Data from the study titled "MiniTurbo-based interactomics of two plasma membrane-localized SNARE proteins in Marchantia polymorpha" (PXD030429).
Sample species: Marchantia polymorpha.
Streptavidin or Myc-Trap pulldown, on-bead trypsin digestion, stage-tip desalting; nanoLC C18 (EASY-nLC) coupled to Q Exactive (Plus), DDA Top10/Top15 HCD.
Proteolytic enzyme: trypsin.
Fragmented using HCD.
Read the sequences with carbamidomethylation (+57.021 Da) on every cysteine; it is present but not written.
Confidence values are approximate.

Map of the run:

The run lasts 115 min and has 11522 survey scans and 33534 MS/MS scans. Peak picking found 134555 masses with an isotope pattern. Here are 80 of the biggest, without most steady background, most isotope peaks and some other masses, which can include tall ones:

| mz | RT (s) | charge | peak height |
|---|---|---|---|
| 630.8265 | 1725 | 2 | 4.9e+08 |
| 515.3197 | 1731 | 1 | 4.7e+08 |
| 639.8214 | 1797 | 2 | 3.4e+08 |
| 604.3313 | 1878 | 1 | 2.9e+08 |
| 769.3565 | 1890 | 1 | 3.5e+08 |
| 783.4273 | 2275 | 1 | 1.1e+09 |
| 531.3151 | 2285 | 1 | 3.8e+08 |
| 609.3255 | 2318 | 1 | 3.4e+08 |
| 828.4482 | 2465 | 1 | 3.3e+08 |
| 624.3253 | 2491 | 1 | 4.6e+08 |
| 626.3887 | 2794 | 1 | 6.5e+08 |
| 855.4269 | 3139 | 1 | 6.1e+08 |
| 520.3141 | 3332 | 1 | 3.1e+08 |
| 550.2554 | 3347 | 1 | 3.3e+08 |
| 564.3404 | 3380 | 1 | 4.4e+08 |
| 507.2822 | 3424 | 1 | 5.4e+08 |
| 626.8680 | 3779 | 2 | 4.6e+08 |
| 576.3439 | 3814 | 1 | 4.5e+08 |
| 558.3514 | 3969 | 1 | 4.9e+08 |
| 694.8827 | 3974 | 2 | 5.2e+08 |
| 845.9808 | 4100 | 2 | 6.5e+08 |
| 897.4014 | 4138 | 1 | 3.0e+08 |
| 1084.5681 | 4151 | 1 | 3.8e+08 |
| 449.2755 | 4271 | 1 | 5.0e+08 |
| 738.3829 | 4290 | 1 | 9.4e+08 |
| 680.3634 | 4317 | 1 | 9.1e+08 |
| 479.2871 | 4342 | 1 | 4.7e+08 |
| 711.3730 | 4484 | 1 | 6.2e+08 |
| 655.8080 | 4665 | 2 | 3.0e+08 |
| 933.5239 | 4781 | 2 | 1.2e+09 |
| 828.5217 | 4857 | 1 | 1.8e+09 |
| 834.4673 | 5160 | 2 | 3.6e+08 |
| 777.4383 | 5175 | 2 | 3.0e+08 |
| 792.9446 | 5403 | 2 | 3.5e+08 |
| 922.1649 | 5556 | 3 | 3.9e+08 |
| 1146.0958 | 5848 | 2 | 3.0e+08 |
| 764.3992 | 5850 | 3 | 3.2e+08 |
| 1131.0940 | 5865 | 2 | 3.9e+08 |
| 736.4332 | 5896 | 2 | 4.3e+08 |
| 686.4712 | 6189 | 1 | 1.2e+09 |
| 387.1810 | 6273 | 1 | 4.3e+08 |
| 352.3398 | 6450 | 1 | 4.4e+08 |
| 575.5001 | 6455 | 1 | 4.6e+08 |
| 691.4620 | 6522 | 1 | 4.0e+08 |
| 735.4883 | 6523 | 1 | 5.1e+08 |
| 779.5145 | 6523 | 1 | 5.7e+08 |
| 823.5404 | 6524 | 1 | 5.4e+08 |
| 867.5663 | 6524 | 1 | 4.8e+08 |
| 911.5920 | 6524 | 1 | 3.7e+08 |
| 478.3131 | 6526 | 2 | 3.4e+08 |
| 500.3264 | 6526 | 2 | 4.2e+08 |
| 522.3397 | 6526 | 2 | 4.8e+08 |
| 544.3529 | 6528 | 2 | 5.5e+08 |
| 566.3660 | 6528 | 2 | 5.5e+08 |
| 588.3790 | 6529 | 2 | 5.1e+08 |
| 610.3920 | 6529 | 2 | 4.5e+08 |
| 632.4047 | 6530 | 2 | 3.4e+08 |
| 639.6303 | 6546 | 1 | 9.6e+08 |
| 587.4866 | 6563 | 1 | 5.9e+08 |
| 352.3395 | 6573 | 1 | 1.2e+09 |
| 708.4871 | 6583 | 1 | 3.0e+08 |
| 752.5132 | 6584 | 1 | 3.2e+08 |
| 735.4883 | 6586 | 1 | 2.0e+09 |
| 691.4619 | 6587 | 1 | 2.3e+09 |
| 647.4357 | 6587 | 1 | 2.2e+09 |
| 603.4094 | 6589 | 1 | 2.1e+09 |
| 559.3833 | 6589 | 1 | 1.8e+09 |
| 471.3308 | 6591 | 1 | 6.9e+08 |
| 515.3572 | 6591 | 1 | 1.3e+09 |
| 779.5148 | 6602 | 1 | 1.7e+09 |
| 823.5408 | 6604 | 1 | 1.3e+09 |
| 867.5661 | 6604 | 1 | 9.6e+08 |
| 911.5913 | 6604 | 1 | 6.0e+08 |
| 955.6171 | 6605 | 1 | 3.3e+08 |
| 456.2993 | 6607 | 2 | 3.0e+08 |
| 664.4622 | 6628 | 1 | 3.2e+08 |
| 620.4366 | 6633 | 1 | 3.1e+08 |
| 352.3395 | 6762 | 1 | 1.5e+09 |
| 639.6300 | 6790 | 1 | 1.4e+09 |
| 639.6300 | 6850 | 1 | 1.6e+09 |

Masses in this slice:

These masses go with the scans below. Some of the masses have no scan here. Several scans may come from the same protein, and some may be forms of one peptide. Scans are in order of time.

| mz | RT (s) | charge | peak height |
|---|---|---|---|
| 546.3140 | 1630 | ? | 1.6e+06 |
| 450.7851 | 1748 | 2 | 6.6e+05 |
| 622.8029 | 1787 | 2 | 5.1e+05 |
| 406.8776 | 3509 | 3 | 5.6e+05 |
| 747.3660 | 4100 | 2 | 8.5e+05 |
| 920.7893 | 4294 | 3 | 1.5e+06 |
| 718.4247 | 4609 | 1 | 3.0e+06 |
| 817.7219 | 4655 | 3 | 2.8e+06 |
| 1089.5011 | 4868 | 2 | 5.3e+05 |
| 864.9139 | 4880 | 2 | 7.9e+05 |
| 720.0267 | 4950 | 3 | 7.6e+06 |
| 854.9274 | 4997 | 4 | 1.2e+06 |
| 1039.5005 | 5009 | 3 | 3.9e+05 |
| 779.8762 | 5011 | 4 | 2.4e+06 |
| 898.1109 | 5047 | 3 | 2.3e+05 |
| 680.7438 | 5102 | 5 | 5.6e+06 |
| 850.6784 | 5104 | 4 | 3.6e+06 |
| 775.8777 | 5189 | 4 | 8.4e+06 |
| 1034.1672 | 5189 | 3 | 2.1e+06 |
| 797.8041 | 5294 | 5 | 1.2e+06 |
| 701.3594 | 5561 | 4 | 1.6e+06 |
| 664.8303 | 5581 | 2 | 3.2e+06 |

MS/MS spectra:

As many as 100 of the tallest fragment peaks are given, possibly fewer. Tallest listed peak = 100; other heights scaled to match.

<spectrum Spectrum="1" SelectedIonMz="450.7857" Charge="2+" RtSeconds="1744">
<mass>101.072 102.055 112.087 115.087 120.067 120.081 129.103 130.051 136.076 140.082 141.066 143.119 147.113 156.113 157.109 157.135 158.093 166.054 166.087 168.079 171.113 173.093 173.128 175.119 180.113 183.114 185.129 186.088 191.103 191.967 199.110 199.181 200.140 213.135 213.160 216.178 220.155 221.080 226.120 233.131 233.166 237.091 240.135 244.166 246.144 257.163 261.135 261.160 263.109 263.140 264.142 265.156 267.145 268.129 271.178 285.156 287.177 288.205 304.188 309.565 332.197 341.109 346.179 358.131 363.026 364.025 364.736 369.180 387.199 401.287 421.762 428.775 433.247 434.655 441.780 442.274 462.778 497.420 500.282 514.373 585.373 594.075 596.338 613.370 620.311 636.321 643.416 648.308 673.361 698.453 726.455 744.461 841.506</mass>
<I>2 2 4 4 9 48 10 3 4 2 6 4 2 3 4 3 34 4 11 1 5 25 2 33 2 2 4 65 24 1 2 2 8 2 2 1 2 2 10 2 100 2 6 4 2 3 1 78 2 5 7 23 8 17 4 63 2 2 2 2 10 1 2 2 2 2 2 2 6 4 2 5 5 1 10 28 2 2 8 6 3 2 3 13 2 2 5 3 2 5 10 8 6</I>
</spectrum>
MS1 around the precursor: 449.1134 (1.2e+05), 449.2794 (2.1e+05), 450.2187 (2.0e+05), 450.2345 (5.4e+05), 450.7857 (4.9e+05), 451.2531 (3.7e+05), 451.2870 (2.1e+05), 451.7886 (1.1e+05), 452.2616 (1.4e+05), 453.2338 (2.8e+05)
Assignment: RTEIIIR (98%)
Peak annotations: 102.055 -> immonium E, 112.087 -> immonium R-17, 157.109 -> y1-18, 158.093 -> y1-17, 175.119 -> y1, 271.178 -> y2-17, 288.205 -> y2, 387.199 -> b3, 401.287 -> y3, 441.780 -> parent-18^2, 442.274 -> parent-17^2, 500.282 -> b4, 514.373 -> y4, 585.373 -> a5, 596.338 -> b5-17, 613.370 -> b5, 643.416 -> y5, 726.455 -> b6, 744.461 -> y6

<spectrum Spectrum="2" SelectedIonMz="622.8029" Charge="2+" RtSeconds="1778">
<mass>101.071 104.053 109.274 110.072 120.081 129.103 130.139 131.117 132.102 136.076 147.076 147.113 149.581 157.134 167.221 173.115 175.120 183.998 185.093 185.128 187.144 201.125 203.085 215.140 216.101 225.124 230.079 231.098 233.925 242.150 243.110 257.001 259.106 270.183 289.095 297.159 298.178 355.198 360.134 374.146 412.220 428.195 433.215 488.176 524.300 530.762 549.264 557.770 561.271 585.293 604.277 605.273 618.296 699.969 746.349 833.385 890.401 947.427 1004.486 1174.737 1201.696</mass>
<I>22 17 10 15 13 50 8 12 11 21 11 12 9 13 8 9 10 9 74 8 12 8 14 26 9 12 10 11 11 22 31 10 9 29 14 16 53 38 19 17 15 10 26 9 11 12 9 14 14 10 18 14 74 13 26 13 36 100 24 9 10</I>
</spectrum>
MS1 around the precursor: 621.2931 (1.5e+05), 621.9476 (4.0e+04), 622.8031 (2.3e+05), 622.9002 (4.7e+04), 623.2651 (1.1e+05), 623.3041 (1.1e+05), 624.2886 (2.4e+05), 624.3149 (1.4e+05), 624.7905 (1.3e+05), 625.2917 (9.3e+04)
Assignment: (+42.01)-AALGGSQGGAGSGGR (99%)
Peak annotations: 101.071 -> immonium Q, 157.134 -> internal AL-28, 175.120 -> y1, 185.093 -> b2, 185.128 -> internal AL, 242.150 -> internal ALG, 243.110 -> internal QGG, 259.106 -> internal GSGG, 270.183 -> a3, 298.178 -> b3, 355.198 -> b4, 412.220 -> b5, 433.215 -> y5, 530.762 -> y13^2, 557.770 -> y14-17^2, 561.271 -> y7, 618.296 -> y8, 746.349 -> y9, 833.385 -> y10, 890.401 -> y11, 947.427 -> y12

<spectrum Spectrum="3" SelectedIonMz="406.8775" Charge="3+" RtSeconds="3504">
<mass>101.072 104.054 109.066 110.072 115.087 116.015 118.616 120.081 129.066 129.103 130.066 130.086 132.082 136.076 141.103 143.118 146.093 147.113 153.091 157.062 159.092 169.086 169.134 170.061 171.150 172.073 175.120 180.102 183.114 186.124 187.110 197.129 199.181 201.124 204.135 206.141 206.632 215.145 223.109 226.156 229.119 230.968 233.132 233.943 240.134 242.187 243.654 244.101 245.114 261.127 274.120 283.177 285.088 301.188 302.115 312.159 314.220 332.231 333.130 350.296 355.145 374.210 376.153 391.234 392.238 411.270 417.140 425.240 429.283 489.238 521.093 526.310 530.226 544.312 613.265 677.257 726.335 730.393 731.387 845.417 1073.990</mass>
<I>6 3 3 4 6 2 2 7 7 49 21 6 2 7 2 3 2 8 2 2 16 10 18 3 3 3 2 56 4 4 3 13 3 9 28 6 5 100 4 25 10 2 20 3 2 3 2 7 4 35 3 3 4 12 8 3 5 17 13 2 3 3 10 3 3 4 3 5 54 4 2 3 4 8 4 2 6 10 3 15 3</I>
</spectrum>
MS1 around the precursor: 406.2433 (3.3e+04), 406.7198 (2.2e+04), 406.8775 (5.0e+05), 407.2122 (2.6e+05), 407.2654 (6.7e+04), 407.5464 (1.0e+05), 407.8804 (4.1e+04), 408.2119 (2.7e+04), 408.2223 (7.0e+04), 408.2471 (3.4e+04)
Assignment: IM(+15.99)LDWDPKGK (99%)
Peak annotations: 104.054 -> immonium M, 129.103 -> y1-18, 130.086 -> y1-17, 147.113 -> y1, 159.092 -> immonium W, 186.124 -> y2-18, 187.110 -> y2-17, 197.129 -> b2-64, 201.124 -> internal LD-28, 204.135 -> y2, 206.632 -> y4-17^2, 215.145 -> y4^2, 226.156 -> internal PK, 229.119 -> internal LD, 233.132 -> a2, 261.127 -> b2, 274.120 -> internal DW-28, 283.177 -> internal PKG, 302.115 -> internal DW, 314.220 -> y3-18, 332.231 -> y3, 374.210 -> b3, 376.153 -> internal M(+15.99)LD, 411.270 -> y4-18, 417.140 -> internal DWD, 425.240 -> b4-64, 429.283 -> y4, 489.238 -> b4, 530.226 -> internal LDWD, 544.312 -> y5, 730.393 -> y6, 845.417 -> y7

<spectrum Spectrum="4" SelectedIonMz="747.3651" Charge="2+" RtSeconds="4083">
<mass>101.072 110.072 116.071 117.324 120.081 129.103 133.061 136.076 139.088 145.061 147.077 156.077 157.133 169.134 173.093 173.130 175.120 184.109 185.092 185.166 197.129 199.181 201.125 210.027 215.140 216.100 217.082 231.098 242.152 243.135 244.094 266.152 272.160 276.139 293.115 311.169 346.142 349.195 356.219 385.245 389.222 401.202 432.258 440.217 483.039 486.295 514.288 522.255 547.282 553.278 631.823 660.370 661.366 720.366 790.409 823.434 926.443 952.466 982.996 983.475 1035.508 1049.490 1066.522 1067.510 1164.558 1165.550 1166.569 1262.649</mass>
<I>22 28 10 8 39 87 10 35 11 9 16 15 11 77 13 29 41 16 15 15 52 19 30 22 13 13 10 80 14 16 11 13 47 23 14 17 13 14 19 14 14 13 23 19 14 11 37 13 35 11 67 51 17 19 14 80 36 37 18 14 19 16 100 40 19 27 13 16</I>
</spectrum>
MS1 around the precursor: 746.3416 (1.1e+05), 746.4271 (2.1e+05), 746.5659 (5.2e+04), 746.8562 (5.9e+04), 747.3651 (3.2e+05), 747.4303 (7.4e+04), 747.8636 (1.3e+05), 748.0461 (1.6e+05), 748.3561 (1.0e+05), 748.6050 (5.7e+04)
Assignment: SGSPVNEYIDSAVR (99%)
Peak annotations: 136.076 -> immonium Y, 145.061 -> b2, 175.120 -> y1, 432.258 -> y4, 440.217 -> internal PVNE, 547.282 -> y5, 631.823 -> y11^2, 660.370 -> y6, 823.434 -> y7, 952.466 -> y8, 1049.490 -> y9-17, 1066.522 -> y9, 1262.649 -> y11

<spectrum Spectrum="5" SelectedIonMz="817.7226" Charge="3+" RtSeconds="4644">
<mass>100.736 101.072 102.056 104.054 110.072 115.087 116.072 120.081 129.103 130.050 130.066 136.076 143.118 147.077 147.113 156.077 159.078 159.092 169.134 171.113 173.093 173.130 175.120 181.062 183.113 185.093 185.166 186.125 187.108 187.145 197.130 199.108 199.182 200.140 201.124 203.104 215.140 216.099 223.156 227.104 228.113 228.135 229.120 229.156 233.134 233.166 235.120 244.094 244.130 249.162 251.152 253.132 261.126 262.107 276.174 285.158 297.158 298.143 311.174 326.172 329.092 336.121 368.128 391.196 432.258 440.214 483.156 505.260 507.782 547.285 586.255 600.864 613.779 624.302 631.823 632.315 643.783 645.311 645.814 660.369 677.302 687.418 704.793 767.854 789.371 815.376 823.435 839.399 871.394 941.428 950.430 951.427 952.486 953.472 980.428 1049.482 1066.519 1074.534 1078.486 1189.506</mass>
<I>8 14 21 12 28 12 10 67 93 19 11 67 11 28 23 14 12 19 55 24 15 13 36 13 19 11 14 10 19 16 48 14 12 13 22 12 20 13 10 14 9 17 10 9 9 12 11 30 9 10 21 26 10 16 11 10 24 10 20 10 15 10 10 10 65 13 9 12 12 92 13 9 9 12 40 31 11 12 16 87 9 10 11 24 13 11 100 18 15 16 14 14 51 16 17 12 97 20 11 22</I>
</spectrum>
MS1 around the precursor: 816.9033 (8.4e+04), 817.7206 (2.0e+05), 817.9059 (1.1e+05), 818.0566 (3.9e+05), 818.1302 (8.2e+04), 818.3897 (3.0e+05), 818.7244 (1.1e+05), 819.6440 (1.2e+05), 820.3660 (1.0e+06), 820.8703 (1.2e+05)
Compared with scan 4, the neutral mass is about 957.43 Da heavier. Shared peaks include that scan's y1, y4, y5, y6, y7, y8, y9 and y11^2.
Assignment: FKDGYM(+15.99)ISSGSPVNEYIDSAVR (99%)
Peak annotations: 102.056 -> immonium E, 104.054 -> immonium M, 120.081 -> immonium F, 136.076 -> immonium Y, 175.120 -> y1, 216.099 -> b4-17^2, 276.174 -> b2, 311.174 -> internal PVN, 336.121 -> internal DGY, 368.128 -> internal GYM(+15.99), 391.196 -> b3, 432.258 -> y4, 440.214 -> internal PVNE, 483.156 -> internal DGYM(+15.99), 547.285 -> y5, 586.255 -> b11-18^2, 631.823 -> y11^2, 643.783 -> b12^2, 660.369 -> y6, 823.435 -> y7, 871.394 -> b7, 952.486 -> y8, 1049.482 -> y9-17, 1066.519 -> y9, 1189.506 -> b11

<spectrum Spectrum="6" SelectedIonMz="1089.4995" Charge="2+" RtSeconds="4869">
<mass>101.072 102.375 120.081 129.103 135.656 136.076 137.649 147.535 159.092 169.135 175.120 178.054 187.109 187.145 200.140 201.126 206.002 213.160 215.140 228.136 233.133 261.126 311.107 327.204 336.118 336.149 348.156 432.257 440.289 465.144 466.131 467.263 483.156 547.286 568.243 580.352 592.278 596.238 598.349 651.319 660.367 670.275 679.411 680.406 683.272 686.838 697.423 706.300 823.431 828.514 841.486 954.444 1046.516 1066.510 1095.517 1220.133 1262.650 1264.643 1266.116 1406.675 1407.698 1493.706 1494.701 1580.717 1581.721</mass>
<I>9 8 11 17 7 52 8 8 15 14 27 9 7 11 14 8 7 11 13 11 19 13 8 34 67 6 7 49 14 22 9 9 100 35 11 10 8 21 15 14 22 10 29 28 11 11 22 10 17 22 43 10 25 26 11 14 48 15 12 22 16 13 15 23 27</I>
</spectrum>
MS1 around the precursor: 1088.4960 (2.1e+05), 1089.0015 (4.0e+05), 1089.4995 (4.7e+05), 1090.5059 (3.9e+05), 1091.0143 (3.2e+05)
Assignment: DGYM(+15.99)ISSGSPVNEYIDSAVR selected as M+2 (99%)
Peak annotations: 136.076 -> immonium Y, 175.120 -> y1, 233.133 -> internal M(+15.99)I-28, 261.126 -> internal M(+15.99)I, 311.107 -> internal YM(+15.99), 336.118 -> b3, 348.156 -> internal M(+15.99)IS, 432.257 -> y4, 465.144 -> b4-18, 483.156 -> b4, 547.286 -> y5, 568.243 -> a5, 596.238 -> b5, 660.367 -> y6, 683.272 -> b6, 706.300 -> b7-64, 823.431 -> y7, 1066.510 -> y9, 1262.650 -> y11, 1406.675 -> y13, 1493.706 -> y14, 1494.701 -> y14 M+1

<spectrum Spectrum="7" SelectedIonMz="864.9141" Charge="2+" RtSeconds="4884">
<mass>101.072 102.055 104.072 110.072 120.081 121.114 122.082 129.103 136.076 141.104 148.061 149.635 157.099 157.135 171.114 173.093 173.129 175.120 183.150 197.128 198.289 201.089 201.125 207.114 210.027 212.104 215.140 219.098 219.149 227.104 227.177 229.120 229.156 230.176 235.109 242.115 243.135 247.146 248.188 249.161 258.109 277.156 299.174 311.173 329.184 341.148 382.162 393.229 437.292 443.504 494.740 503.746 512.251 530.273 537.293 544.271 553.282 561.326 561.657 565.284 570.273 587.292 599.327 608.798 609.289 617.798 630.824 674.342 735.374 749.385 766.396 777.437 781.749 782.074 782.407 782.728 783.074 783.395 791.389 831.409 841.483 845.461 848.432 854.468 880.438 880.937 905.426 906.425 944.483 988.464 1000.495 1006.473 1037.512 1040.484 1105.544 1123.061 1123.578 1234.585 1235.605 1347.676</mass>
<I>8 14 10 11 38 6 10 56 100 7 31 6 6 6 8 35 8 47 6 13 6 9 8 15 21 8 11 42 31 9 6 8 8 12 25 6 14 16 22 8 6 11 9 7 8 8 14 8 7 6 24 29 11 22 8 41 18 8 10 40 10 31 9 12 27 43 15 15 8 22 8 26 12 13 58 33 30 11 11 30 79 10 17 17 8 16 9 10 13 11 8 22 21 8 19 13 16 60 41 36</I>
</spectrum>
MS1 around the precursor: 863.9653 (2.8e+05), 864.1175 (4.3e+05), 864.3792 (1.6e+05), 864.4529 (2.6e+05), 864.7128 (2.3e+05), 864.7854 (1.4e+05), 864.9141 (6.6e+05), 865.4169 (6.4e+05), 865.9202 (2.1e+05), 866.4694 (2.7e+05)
Assignment: RFNFPENTVELYAE (99%)
Peak annotations: 102.055 -> immonium E, 120.081 -> immonium F, 136.076 -> immonium Y, 148.061 -> y1, 201.089 -> y2-18, 219.098 -> y2, 341.148 -> internal PEN, 382.162 -> y3, 494.740 -> b8-18^2, 503.746 -> b8^2, 537.293 -> a4, 544.271 -> b9-18^2, 553.282 -> b9^2, 565.284 -> b4, 608.798 -> b10-18^2, 609.289 -> b10-17^2, 617.798 -> b10^2, 674.342 -> b11^2, 791.389 -> b6, 905.426 -> b7, 988.464 -> b8-18, 1006.473 -> b8, 1105.544 -> b9, 1234.585 -> b10, 1347.676 -> b11

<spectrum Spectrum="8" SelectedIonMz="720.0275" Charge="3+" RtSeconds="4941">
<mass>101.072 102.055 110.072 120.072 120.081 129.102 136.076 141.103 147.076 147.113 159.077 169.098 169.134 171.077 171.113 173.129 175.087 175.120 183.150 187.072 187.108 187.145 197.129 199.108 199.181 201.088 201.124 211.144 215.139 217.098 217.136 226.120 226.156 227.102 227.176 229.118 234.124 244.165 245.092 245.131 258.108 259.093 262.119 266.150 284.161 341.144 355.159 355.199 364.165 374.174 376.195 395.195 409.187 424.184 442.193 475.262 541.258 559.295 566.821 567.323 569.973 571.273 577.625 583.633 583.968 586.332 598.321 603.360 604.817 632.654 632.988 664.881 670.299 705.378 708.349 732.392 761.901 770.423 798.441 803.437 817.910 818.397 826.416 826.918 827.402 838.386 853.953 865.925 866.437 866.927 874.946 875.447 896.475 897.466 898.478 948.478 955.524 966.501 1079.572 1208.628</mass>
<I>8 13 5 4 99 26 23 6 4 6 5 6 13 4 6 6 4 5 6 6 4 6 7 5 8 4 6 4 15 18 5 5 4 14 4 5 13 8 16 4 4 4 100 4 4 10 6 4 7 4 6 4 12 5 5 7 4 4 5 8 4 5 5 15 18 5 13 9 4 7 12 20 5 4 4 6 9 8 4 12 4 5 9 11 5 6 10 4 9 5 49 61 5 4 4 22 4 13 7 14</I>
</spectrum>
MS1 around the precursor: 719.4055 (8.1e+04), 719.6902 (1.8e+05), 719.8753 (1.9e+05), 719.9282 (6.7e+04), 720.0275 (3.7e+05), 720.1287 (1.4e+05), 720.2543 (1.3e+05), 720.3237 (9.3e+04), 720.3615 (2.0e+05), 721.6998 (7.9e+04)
Assignment: FNFPENTVELYAEKVNSR selected as M+1 (99%)
Peak annotations: 102.055 -> immonium E, 120.081 -> immonium F, 136.076 -> immonium Y, 173.129 -> internal TV-28, 175.120 -> y1, 199.108 -> internal PE-28, 201.088 -> internal AE, 201.124 -> internal TV, 227.102 -> internal PE, 229.118 -> internal VE, 234.124 -> a2, 245.092 -> b2-17, 262.119 -> b2, 341.144 -> internal PEN, 374.174 -> internal FPE, 376.195 -> y3, 409.187 -> b3, 442.193 -> internal PENT, 475.262 -> y4, 583.633 -> y15^3, 583.968 -> y15^3 M+1, 586.332 -> y5-17, 603.360 -> y5, 604.817 -> y10^2, 632.654 -> y16^3, 632.988 -> y16^3 M+1, 761.901 -> y13^2, 803.437 -> y7, 817.910 -> y14-17^2, 826.416 -> y14^2, 826.918 -> y14^2 M+1, 866.437 -> y15-17^2, 874.946 -> y15^2, 875.447 -> y15^2 M+1, 966.501 -> y8, 1208.628 -> y10

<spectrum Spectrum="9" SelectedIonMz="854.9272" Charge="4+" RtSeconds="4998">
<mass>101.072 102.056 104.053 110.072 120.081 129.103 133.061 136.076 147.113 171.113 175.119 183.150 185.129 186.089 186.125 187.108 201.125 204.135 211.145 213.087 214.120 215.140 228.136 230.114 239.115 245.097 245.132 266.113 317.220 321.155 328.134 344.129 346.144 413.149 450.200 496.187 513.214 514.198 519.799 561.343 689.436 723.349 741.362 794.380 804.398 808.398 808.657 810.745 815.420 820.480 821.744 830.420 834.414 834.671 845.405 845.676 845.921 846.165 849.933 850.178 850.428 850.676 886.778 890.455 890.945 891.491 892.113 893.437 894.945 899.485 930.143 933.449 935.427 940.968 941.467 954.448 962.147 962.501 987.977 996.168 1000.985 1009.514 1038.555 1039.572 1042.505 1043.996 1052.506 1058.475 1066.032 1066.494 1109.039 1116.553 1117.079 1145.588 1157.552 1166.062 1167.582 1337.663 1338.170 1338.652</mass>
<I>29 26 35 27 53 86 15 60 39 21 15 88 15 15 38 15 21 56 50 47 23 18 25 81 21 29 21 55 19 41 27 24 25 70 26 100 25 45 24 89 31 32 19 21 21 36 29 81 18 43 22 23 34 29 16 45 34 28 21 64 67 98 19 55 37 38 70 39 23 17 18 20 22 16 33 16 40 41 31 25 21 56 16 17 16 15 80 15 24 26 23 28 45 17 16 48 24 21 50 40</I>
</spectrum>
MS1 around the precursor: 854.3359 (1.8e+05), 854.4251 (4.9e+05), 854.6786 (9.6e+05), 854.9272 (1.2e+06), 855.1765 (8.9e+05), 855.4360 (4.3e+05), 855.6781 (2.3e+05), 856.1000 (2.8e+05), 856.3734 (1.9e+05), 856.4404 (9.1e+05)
Assignment: QGPM(+15.99)TPLPDMVTIHTPKEEEEFAMKPFIGK selected as M+2 (99%)
Peak annotations: 101.072 -> a1, 102.056 -> immonium E, 104.053 -> immonium M, 110.072 -> immonium H, 120.081 -> immonium F, 129.103 -> y1-18, 147.113 -> y1, 186.089 -> b2, 186.125 -> y2-18, 187.108 -> y2-17, 204.135 -> y2, 266.113 -> b3-17, 317.220 -> y3, 328.134 -> internal PM(+15.99)T-18, 344.129 -> internal PDM, 346.144 -> internal PM(+15.99)T, 413.149 -> b4-17, 513.214 -> b5-18, 514.198 -> b5-17, 519.799 -> y9^2, 561.343 -> y5, 689.436 -> y6, 723.349 -> b7-18, 741.362 -> b7, 820.480 -> y7, 849.933 -> parent-18^4, 850.178 -> parent-17^4, 850.428 -> parent-17^4 M+1, 850.676 -> parent-17^4 M+2, 890.455 -> y15^2, 892.113 -> y23^3, 935.427 -> b9-18, 940.968 -> y16^2, 941.467 -> y16^2 M+1, 962.147 -> y25^3, 1000.985 -> y17-17^2, 1009.514 -> y17^2, 1066.032 -> y18^2, 1116.553 -> y19^2, 1337.663 -> y23^2, 1338.170 -> y23^2 M+1

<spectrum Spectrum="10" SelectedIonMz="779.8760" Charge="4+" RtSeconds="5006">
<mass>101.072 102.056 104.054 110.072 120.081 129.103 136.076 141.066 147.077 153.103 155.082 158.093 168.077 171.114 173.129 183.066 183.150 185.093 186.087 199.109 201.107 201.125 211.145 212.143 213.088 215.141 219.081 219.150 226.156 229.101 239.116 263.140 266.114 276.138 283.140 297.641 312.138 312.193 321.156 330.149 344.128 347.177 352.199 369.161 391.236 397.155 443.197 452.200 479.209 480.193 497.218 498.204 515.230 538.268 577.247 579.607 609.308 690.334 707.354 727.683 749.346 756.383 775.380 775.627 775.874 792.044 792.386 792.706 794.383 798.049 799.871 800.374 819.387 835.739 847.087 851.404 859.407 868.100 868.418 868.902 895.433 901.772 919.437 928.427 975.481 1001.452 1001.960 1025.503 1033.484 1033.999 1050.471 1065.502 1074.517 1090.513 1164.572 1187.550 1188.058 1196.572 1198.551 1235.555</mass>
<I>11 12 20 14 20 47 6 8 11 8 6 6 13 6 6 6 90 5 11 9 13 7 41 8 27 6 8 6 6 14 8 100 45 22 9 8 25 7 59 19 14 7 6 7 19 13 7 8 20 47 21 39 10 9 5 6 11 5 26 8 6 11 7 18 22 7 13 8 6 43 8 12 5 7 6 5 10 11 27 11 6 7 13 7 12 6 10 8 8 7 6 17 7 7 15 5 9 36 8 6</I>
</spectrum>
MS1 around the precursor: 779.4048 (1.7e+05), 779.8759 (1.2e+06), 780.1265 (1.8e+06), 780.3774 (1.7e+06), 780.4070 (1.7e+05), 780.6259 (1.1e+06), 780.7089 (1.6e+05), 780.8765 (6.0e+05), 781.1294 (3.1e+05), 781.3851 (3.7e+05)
Assignment: QGPMTPLPDMVTIHTPKEEEEFAM(+15.99)KPF (99%)
Peak annotations: 101.072 -> a1, 102.056 -> immonium E, 104.054 -> immonium M, 110.072 -> immonium H, 120.081 -> immonium F, 155.082 -> internal GP, 158.093 -> a2, 168.077 -> b2-18, 171.114 -> internal TP-28, 173.129 -> internal VT-28, 183.150 -> internal PL-28, 185.093 -> internal PD-28, 186.087 -> b2, 199.109 -> internal TP, 201.107 -> internal PM-28, 201.125 -> internal VT, 211.145 -> internal PL, 213.088 -> internal PD, 215.141 -> internal TI, 219.081 -> internal AM(+15.99), 226.156 -> internal PK, 229.101 -> internal PM, 239.116 -> internal HT, 263.140 -> y2, 266.114 -> b3-17, 276.138 -> internal M(+15.99)K, 283.140 -> b3, 312.138 -> internal PMT-18, 312.193 -> internal TPL, 330.149 -> internal PMT, 344.128 -> internal PDM, 347.177 -> internal AM(+15.99)K, 352.199 -> internal TIH, 391.236 -> y3, 397.155 -> b4-17, 443.197 -> internal PDMV, 497.218 -> b5-18, 498.204 -> b5-17, 515.230 -> b5, 538.268 -> y4, 609.308 -> y5, 707.354 -> b7-18, 749.346 -> y12^2, 756.383 -> y6, 775.380 -> parent-18^4, 775.627 -> parent-17^4, 775.874 -> parent-17^4 M+1, 798.049 -> y20^3, 799.871 -> y13^2, 800.374 -> y13^2 M+1, 835.739 -> y21^3, 859.407 -> y14-18^2, 868.100 -> y22^3, 868.418 -> y14^2, 901.772 -> y23^3, 919.437 -> b9-18, 975.481 -> y16^2, 1050.471 -> b10-18, 1090.513 -> y18^2, 1164.572 -> y20-64^2, 1187.550 -> y20-18^2, 1188.058 -> y20-17^2, 1196.572 -> y20^2

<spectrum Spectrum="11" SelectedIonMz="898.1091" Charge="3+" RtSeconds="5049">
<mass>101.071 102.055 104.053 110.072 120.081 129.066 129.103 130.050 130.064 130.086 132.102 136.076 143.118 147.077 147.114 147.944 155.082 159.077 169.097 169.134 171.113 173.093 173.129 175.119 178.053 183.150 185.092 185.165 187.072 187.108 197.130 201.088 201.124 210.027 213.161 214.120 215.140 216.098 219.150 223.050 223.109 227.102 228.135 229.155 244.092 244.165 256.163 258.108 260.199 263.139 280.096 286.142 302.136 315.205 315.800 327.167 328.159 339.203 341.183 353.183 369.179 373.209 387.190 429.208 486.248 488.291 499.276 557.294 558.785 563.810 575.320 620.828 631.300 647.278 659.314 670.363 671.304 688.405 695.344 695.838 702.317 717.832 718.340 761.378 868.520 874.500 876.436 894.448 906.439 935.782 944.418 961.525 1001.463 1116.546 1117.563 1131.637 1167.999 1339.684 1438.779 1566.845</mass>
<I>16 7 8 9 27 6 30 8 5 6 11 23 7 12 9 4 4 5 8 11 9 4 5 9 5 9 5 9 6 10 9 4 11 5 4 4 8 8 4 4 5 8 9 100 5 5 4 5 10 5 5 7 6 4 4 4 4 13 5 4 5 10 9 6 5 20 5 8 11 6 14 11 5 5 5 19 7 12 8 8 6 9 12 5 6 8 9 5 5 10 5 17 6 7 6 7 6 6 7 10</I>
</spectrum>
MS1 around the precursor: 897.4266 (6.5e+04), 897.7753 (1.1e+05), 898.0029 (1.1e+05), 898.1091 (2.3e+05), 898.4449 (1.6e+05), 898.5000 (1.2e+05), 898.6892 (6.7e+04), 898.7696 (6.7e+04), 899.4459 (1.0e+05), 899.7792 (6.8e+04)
Assignment: VSDLAASNGEDQGASGTGLSSVISPMLK selected as M+1 (70%); or VSDLAASN(+0.98)GEDQGASGTGLSSVISPMLK (15%); or something else (15%)
Peak annotations under the best match: 101.071 -> immonium Q, 102.055 -> immonium E, 104.053 -> immonium M, 129.103 -> y1-18, 130.086 -> y1-17, 147.114 -> y1, 169.097 -> b2-18, 187.108 -> b2, 260.199 -> y2, 302.136 -> b3, 486.248 -> b5, 488.291 -> y4, 557.294 -> b6, 575.320 -> y5, 688.405 -> y6, 874.500 -> y8, 944.418 -> b10, 961.525 -> y9, 1131.637 -> y11

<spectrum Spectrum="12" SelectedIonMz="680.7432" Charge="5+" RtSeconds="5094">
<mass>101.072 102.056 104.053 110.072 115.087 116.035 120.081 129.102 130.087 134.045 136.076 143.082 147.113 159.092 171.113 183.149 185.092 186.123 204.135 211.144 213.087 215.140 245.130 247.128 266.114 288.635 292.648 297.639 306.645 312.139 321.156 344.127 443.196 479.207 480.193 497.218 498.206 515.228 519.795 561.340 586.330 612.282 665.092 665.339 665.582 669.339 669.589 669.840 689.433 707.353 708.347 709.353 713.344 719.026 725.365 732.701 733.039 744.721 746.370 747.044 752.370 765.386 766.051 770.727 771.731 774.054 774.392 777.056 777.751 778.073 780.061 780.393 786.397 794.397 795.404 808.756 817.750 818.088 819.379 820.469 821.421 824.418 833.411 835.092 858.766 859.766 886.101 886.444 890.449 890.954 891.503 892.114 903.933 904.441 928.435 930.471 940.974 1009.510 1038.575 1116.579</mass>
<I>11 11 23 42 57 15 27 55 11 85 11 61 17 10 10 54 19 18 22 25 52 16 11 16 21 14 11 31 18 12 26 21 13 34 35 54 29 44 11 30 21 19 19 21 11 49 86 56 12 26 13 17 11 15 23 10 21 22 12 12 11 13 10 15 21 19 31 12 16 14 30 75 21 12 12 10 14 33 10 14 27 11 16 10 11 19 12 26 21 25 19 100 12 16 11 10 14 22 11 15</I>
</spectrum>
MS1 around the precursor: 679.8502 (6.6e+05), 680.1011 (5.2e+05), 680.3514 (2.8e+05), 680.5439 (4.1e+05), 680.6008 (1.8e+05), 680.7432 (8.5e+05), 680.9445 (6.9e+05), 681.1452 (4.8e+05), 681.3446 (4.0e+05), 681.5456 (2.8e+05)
Assignment: QGPMTPLPDMVTIHTPKEEEEFAMKPFIGK selected as M+1 (99%)
Peak annotations: 101.072 -> a1, 102.056 -> immonium E, 104.053 -> immonium M, 110.072 -> immonium H, 120.081 -> immonium F, 129.102 -> y1-18, 130.087 -> y1-17, 147.113 -> y1, 186.123 -> y2-18, 204.135 -> y2, 266.114 -> b3-17, 344.127 -> internal PDM, 443.196 -> internal PDMV, 497.218 -> b5-18, 498.206 -> b5-17, 515.228 -> b5, 519.795 -> y9^2, 561.340 -> y5, 612.282 -> b6, 689.433 -> y6, 707.353 -> b7-18, 708.347 -> b7-17, 709.353 -> b7-17 M+1, 725.365 -> b7, 744.721 -> y19^3, 777.751 -> y20^3, 820.469 -> y7, 821.421 -> y21^3, 833.411 -> y14-17^2, 859.766 -> y22^3, 890.449 -> y15^2, 890.954 -> y15^2 M+1, 891.503 -> y8, 892.114 -> y23^3, 940.974 -> y16^2, 1009.510 -> y17^2, 1038.575 -> y9, 1116.579 -> y19^2

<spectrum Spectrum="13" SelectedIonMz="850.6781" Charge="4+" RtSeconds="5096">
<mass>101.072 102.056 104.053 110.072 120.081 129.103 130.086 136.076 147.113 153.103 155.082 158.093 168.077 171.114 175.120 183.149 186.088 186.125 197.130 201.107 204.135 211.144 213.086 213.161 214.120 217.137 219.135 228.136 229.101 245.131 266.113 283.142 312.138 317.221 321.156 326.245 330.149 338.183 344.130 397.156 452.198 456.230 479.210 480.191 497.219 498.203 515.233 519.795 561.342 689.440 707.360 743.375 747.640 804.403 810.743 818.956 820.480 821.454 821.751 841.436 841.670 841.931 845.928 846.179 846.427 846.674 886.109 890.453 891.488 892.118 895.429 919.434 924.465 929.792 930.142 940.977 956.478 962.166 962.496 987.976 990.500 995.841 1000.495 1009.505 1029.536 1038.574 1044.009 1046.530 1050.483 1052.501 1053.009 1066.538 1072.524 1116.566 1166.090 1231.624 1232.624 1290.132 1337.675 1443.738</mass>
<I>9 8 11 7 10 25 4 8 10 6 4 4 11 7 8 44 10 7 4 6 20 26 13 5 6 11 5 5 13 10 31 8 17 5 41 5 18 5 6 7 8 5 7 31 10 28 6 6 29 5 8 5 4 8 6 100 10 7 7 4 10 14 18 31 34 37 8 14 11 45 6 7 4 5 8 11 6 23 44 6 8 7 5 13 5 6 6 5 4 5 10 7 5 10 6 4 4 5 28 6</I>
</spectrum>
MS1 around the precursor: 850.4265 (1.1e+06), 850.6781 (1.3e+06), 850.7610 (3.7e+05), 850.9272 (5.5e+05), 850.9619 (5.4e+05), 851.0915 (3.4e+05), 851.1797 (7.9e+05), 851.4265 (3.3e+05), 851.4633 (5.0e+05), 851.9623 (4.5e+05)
Assignment: QGPMTPLPDMVTIHTPKEEEEFAMKPFIGK selected as M+1 (99%)
Peak annotations: 101.072 -> a1, 102.056 -> immonium E, 104.053 -> immonium M, 110.072 -> immonium H, 120.081 -> immonium F, 129.103 -> y1-18, 130.086 -> y1-17, 147.113 -> y1, 155.082 -> internal GP, 158.093 -> a2, 168.077 -> b2-18, 171.114 -> internal IG, 183.149 -> internal PL-28, 186.088 -> b2, 186.125 -> y2-18, 201.107 -> internal PM-28, 204.135 -> y2, 211.144 -> internal PL, 213.086 -> internal PD, 229.101 -> internal PM, 245.131 -> internal PF, 266.113 -> b3-17, 283.142 -> b3, 312.138 -> internal PMT-18, 317.221 -> y3, 330.149 -> internal PMT, 344.130 -> internal PDM, 397.156 -> b4-17, 497.219 -> b5-18, 498.203 -> b5-17, 515.233 -> b5, 519.795 -> y9^2, 561.342 -> y5, 689.440 -> y6, 707.360 -> b7-18, 804.403 -> b8-18, 820.480 -> y7, 841.931 -> y14^2, 845.928 -> parent-18^4, 846.179 -> parent-17^4, 846.427 -> parent-17^4 M+1, 846.674 -> parent-17^4 M+2, 890.453 -> y15^2, 892.118 -> y23^3, 919.434 -> b9-18, 929.792 -> y24^3, 940.977 -> y16^2, 962.166 -> y25^3, 962.496 -> y25^3 M+1, 995.841 -> y26^3, 1000.495 -> y17-18^2, 1009.505 -> y17^2, 1038.574 -> y9, 1050.483 -> b10-18, 1116.566 -> y19^2, 1166.090 -> y20^2, 1231.624 -> y21^2, 1290.132 -> b23^2, 1337.675 -> y23^2

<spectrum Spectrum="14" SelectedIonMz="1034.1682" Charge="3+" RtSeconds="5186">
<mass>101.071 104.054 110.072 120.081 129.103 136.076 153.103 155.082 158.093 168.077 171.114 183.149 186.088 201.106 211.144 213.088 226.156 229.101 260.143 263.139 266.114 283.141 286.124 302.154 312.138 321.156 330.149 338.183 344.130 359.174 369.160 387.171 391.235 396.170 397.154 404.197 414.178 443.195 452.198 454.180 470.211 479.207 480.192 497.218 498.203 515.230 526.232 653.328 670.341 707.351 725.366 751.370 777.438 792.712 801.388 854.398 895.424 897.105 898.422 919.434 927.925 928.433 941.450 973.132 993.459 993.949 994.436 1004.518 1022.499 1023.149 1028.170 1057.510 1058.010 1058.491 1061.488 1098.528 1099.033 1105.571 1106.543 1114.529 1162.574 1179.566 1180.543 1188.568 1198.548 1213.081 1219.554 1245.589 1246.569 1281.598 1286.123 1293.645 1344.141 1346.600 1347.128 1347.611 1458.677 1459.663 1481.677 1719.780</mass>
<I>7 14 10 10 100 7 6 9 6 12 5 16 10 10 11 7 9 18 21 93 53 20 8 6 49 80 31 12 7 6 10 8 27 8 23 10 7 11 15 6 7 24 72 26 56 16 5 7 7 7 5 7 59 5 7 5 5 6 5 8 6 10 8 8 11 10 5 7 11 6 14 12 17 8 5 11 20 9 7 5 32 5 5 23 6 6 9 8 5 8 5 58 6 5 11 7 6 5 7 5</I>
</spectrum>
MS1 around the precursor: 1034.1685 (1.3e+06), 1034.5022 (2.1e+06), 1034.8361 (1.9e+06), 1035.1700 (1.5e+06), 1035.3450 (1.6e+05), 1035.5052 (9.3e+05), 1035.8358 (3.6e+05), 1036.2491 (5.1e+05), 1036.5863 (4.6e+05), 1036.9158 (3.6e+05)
Relative to scan 10, the neutral mass is about 15.99 Da lighter. Recurring here: scan 10's b2, b3, b5, y2 and y3. Moved by the same mass, divided by the ion's charge: that scan's y20^2 to 1188.568.
Assignment: QGPMTPLPDMVTIHTPKEEEEFAMKPF (90%)
Peak annotations: 101.071 -> a1, 104.054 -> immonium M, 110.072 -> immonium H, 120.081 -> immonium F, 158.093 -> a2, 168.077 -> b2-18, 186.088 -> b2, 263.139 -> y2, 266.114 -> b3-17, 283.141 -> b3, 286.124 -> internal GPM, 312.138 -> internal PMT-18, 330.149 -> internal PMT, 344.130 -> internal PDM, 387.171 -> internal GPMT, 391.235 -> y3, 396.170 -> b4-18, 397.154 -> b4-17, 414.178 -> b4, 443.195 -> internal PDMV, 497.218 -> b5-18, 498.203 -> b5-17, 515.230 -> b5, 707.351 -> b7-18, 725.366 -> b7, 751.370 -> b14-17^2, 801.388 -> b15-18^2, 919.434 -> b9-18, 1028.170 -> parent-18^3, 1179.566 -> y20-18^2, 1188.568 -> y20^2, 1245.589 -> b22-18^2, 1281.598 -> b23-17^2, 1293.645 -> y22^2, 1344.141 -> y23^2, 1347.128 -> b24-17^2, 1481.677 -> y12, 1719.780 -> y14

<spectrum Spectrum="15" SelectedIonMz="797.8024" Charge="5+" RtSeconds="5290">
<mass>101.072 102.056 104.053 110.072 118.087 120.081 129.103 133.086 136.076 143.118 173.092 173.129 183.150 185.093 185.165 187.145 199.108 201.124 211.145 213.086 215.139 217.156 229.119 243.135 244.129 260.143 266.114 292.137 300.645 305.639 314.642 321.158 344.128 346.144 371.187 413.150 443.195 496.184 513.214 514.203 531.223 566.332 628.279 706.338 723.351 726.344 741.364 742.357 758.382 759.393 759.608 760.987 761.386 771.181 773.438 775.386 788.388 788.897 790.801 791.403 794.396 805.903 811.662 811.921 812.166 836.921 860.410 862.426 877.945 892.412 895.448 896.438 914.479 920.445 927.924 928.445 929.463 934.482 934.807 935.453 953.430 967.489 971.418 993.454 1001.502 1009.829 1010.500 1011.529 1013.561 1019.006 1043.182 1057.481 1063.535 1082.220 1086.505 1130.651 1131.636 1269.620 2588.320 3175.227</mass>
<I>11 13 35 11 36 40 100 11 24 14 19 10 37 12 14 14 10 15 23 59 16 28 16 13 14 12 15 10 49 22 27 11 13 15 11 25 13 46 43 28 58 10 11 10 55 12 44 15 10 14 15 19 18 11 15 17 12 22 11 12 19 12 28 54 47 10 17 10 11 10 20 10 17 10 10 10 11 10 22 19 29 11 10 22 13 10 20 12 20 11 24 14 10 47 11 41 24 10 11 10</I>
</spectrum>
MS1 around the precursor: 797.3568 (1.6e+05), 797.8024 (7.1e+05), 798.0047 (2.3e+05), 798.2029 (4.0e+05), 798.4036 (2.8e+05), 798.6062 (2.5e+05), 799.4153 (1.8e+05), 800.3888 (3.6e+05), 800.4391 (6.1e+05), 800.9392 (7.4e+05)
Assignment: QGPM(+15.99)TPLPDMVTIHTPKEEEEFAMKPFIGKEIEVV selected as M+1 (90%)
Peak annotations: 101.072 -> a1, 102.056 -> immonium E, 104.053 -> immonium M, 110.072 -> immonium H, 118.087 -> y1, 120.081 -> immonium F, 217.156 -> y2, 266.114 -> b3-17, 344.128 -> internal PDM, 346.144 -> internal PM(+15.99)T, 413.150 -> b4-17, 443.195 -> internal PM(+15.99)TP, 513.214 -> b5-18, 514.203 -> b5-17, 531.223 -> b5, 628.279 -> b6, 723.351 -> b7-18, 741.364 -> b7, 773.438 -> y7, 934.482 -> y24^3, 953.430 -> b9, 1130.651 -> y10

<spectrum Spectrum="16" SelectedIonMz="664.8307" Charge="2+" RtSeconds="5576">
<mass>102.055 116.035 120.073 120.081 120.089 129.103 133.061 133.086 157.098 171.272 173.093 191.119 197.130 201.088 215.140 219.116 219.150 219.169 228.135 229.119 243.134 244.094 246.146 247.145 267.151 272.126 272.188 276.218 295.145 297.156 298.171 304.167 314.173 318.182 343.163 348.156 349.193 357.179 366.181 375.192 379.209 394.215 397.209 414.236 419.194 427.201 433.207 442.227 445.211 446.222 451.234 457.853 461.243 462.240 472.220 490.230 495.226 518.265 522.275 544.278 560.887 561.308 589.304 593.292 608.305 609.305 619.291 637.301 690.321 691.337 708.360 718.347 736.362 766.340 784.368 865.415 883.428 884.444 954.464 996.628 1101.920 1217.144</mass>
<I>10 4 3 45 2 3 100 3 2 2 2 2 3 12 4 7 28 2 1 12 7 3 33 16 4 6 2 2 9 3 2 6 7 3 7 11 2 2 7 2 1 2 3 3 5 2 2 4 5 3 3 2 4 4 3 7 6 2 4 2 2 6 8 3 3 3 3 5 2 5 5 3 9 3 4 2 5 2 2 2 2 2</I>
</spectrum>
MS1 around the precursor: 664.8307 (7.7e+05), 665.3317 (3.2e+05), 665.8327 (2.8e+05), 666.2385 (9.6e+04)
Assignment: FVADGVFFAELN (99%)
Peak annotations: 102.055 -> immonium E, 116.035 -> y1-17, 120.081 -> immonium F, 129.103 -> internal GV-28, 133.061 -> y1, 157.098 -> internal GV, 173.093 -> internal AE-28, 201.088 -> internal AE, 215.140 -> internal EL-28, 219.150 -> a2, 228.135 -> y2-18, 229.119 -> y2-17, 243.134 -> internal EL, 244.094 -> internal ADG, 246.146 -> y2, 247.145 -> b2, 267.151 -> internal FF-28, 272.126 -> internal DGV, 295.145 -> internal FF, 304.167 -> internal GVF, 314.173 -> internal AEL, 318.182 -> b3, 343.163 -> internal VADG, 348.156 -> internal FAE, 357.179 -> y3-18, 366.181 -> internal FFA, 375.192 -> y3, 394.215 -> internal VFF, 419.194 -> internal DGVF, 433.207 -> b4, 446.222 -> y4, 451.234 -> internal GVFF, 461.243 -> internal FAEL, 472.220 -> b5-18, 490.230 -> b5, 495.226 -> internal FFAE, 561.308 -> a6, 589.304 -> b6, 593.292 -> y5, 718.347 -> b7-18, 736.362 -> b7, 865.415 -> b8-18, 883.428 -> b8, 954.464 -> b9

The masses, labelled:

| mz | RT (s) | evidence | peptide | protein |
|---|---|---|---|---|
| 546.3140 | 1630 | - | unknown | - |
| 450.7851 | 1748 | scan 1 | RTEIIIR | 30S ribosomal protein S3, chloroplastic (A0A176VRR6) |
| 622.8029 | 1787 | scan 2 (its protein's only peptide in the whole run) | (+42.01)-AALGGSQGGAGSGGR | SH3 domain-containing protein (A0A176VEG8) (rests on one peptide) |
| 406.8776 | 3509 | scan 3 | IM(+15.99)LDWDPKGK | 30S ribosomal protein S3, chloroplastic (A0A176VRR6) |
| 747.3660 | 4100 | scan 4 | SGSPVNEYIDSAVR | 30S ribosomal protein S3, chloroplastic (A0A176VRR6) |
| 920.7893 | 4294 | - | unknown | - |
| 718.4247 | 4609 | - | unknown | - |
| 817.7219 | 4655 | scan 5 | FKDGYM(+15.99)ISSGSPVNEYIDSAVR | 30S ribosomal protein S3, chloroplastic (A0A176VRR6) |
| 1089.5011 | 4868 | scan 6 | DGYM(+15.99)ISSGSPVNEYIDSAVR selected as M+2 | 30S ribosomal protein S3, chloroplastic (A0A176VRR6) |
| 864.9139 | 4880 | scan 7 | RFNFPENTVELYAE | 30S ribosomal protein S3, chloroplastic (A0A176VRR6) |
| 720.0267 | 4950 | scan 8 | FNFPENTVELYAEKVNSR selected as M+1 | 30S ribosomal protein S3, chloroplastic (A0A176VRR6) |
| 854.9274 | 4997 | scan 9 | QGPM(+15.99)TPLPDMVTIHTPKEEEEFAMKPFIGK selected as M+2 | 30S ribosomal protein S3, chloroplastic (A0A176VRR6) |
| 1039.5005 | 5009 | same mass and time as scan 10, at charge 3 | QGPMTPLPDMVTIHTPKEEEEFAM(+15.99)KPF | 30S ribosomal protein S3, chloroplastic (A0A176VRR6) |
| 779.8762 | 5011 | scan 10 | QGPMTPLPDMVTIHTPKEEEEFAM(+15.99)KPF | 30S ribosomal protein S3, chloroplastic (A0A176VRR6) |
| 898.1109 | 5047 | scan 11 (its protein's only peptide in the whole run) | VSDLAASNGEDQGASGTGLSSVISPMLK selected as M+1 (uncertain) | SH3 domain-containing protein (A0A176VEG8) (rests on one peptide) |
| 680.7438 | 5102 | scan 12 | QGPMTPLPDMVTIHTPKEEEEFAMKPFIGK selected as M+1 | 30S ribosomal protein S3, chloroplastic (A0A176VRR6) |
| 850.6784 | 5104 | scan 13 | QGPMTPLPDMVTIHTPKEEEEFAMKPFIGK selected as M+1 | 30S ribosomal protein S3, chloroplastic (A0A176VRR6) |
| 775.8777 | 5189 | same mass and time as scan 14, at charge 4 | QGPMTPLPDMVTIHTPKEEEEFAMKPF | 30S ribosomal protein S3, chloroplastic (A0A176VRR6) |
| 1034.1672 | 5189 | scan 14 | QGPMTPLPDMVTIHTPKEEEEFAMKPF | 30S ribosomal protein S3, chloroplastic (A0A176VRR6) |
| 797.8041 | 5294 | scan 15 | QGPM(+15.99)TPLPDMVTIHTPKEEEEFAMKPFIGKEIEVV selected as M+1 | 30S ribosomal protein S3, chloroplastic (A0A176VRR6) |
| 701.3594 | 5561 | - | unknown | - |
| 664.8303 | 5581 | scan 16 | FVADGVFFAELN | 30S ribosomal protein S3, chloroplastic (A0A176VRR6) |

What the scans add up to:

- Scans 1, 3, 4, 5, 6, 7, 8, 9, 10, 12, 13, 14, 15 and 16: 11 peptides of 30S ribosomal protein S3, chloroplastic (AXG93_2930s1060, A0A176VRR6). These scans cover residues 39-50, 73-79, 104-122, 180-201 and 216-260 of its 260 residues.
- Scans 2 and 11: 2 peptides of SH3 domain-containing protein (AXG93_909s1190, A0A176VEG8). These scans cover residues 2-16 and 825-852 of its 1214 residues.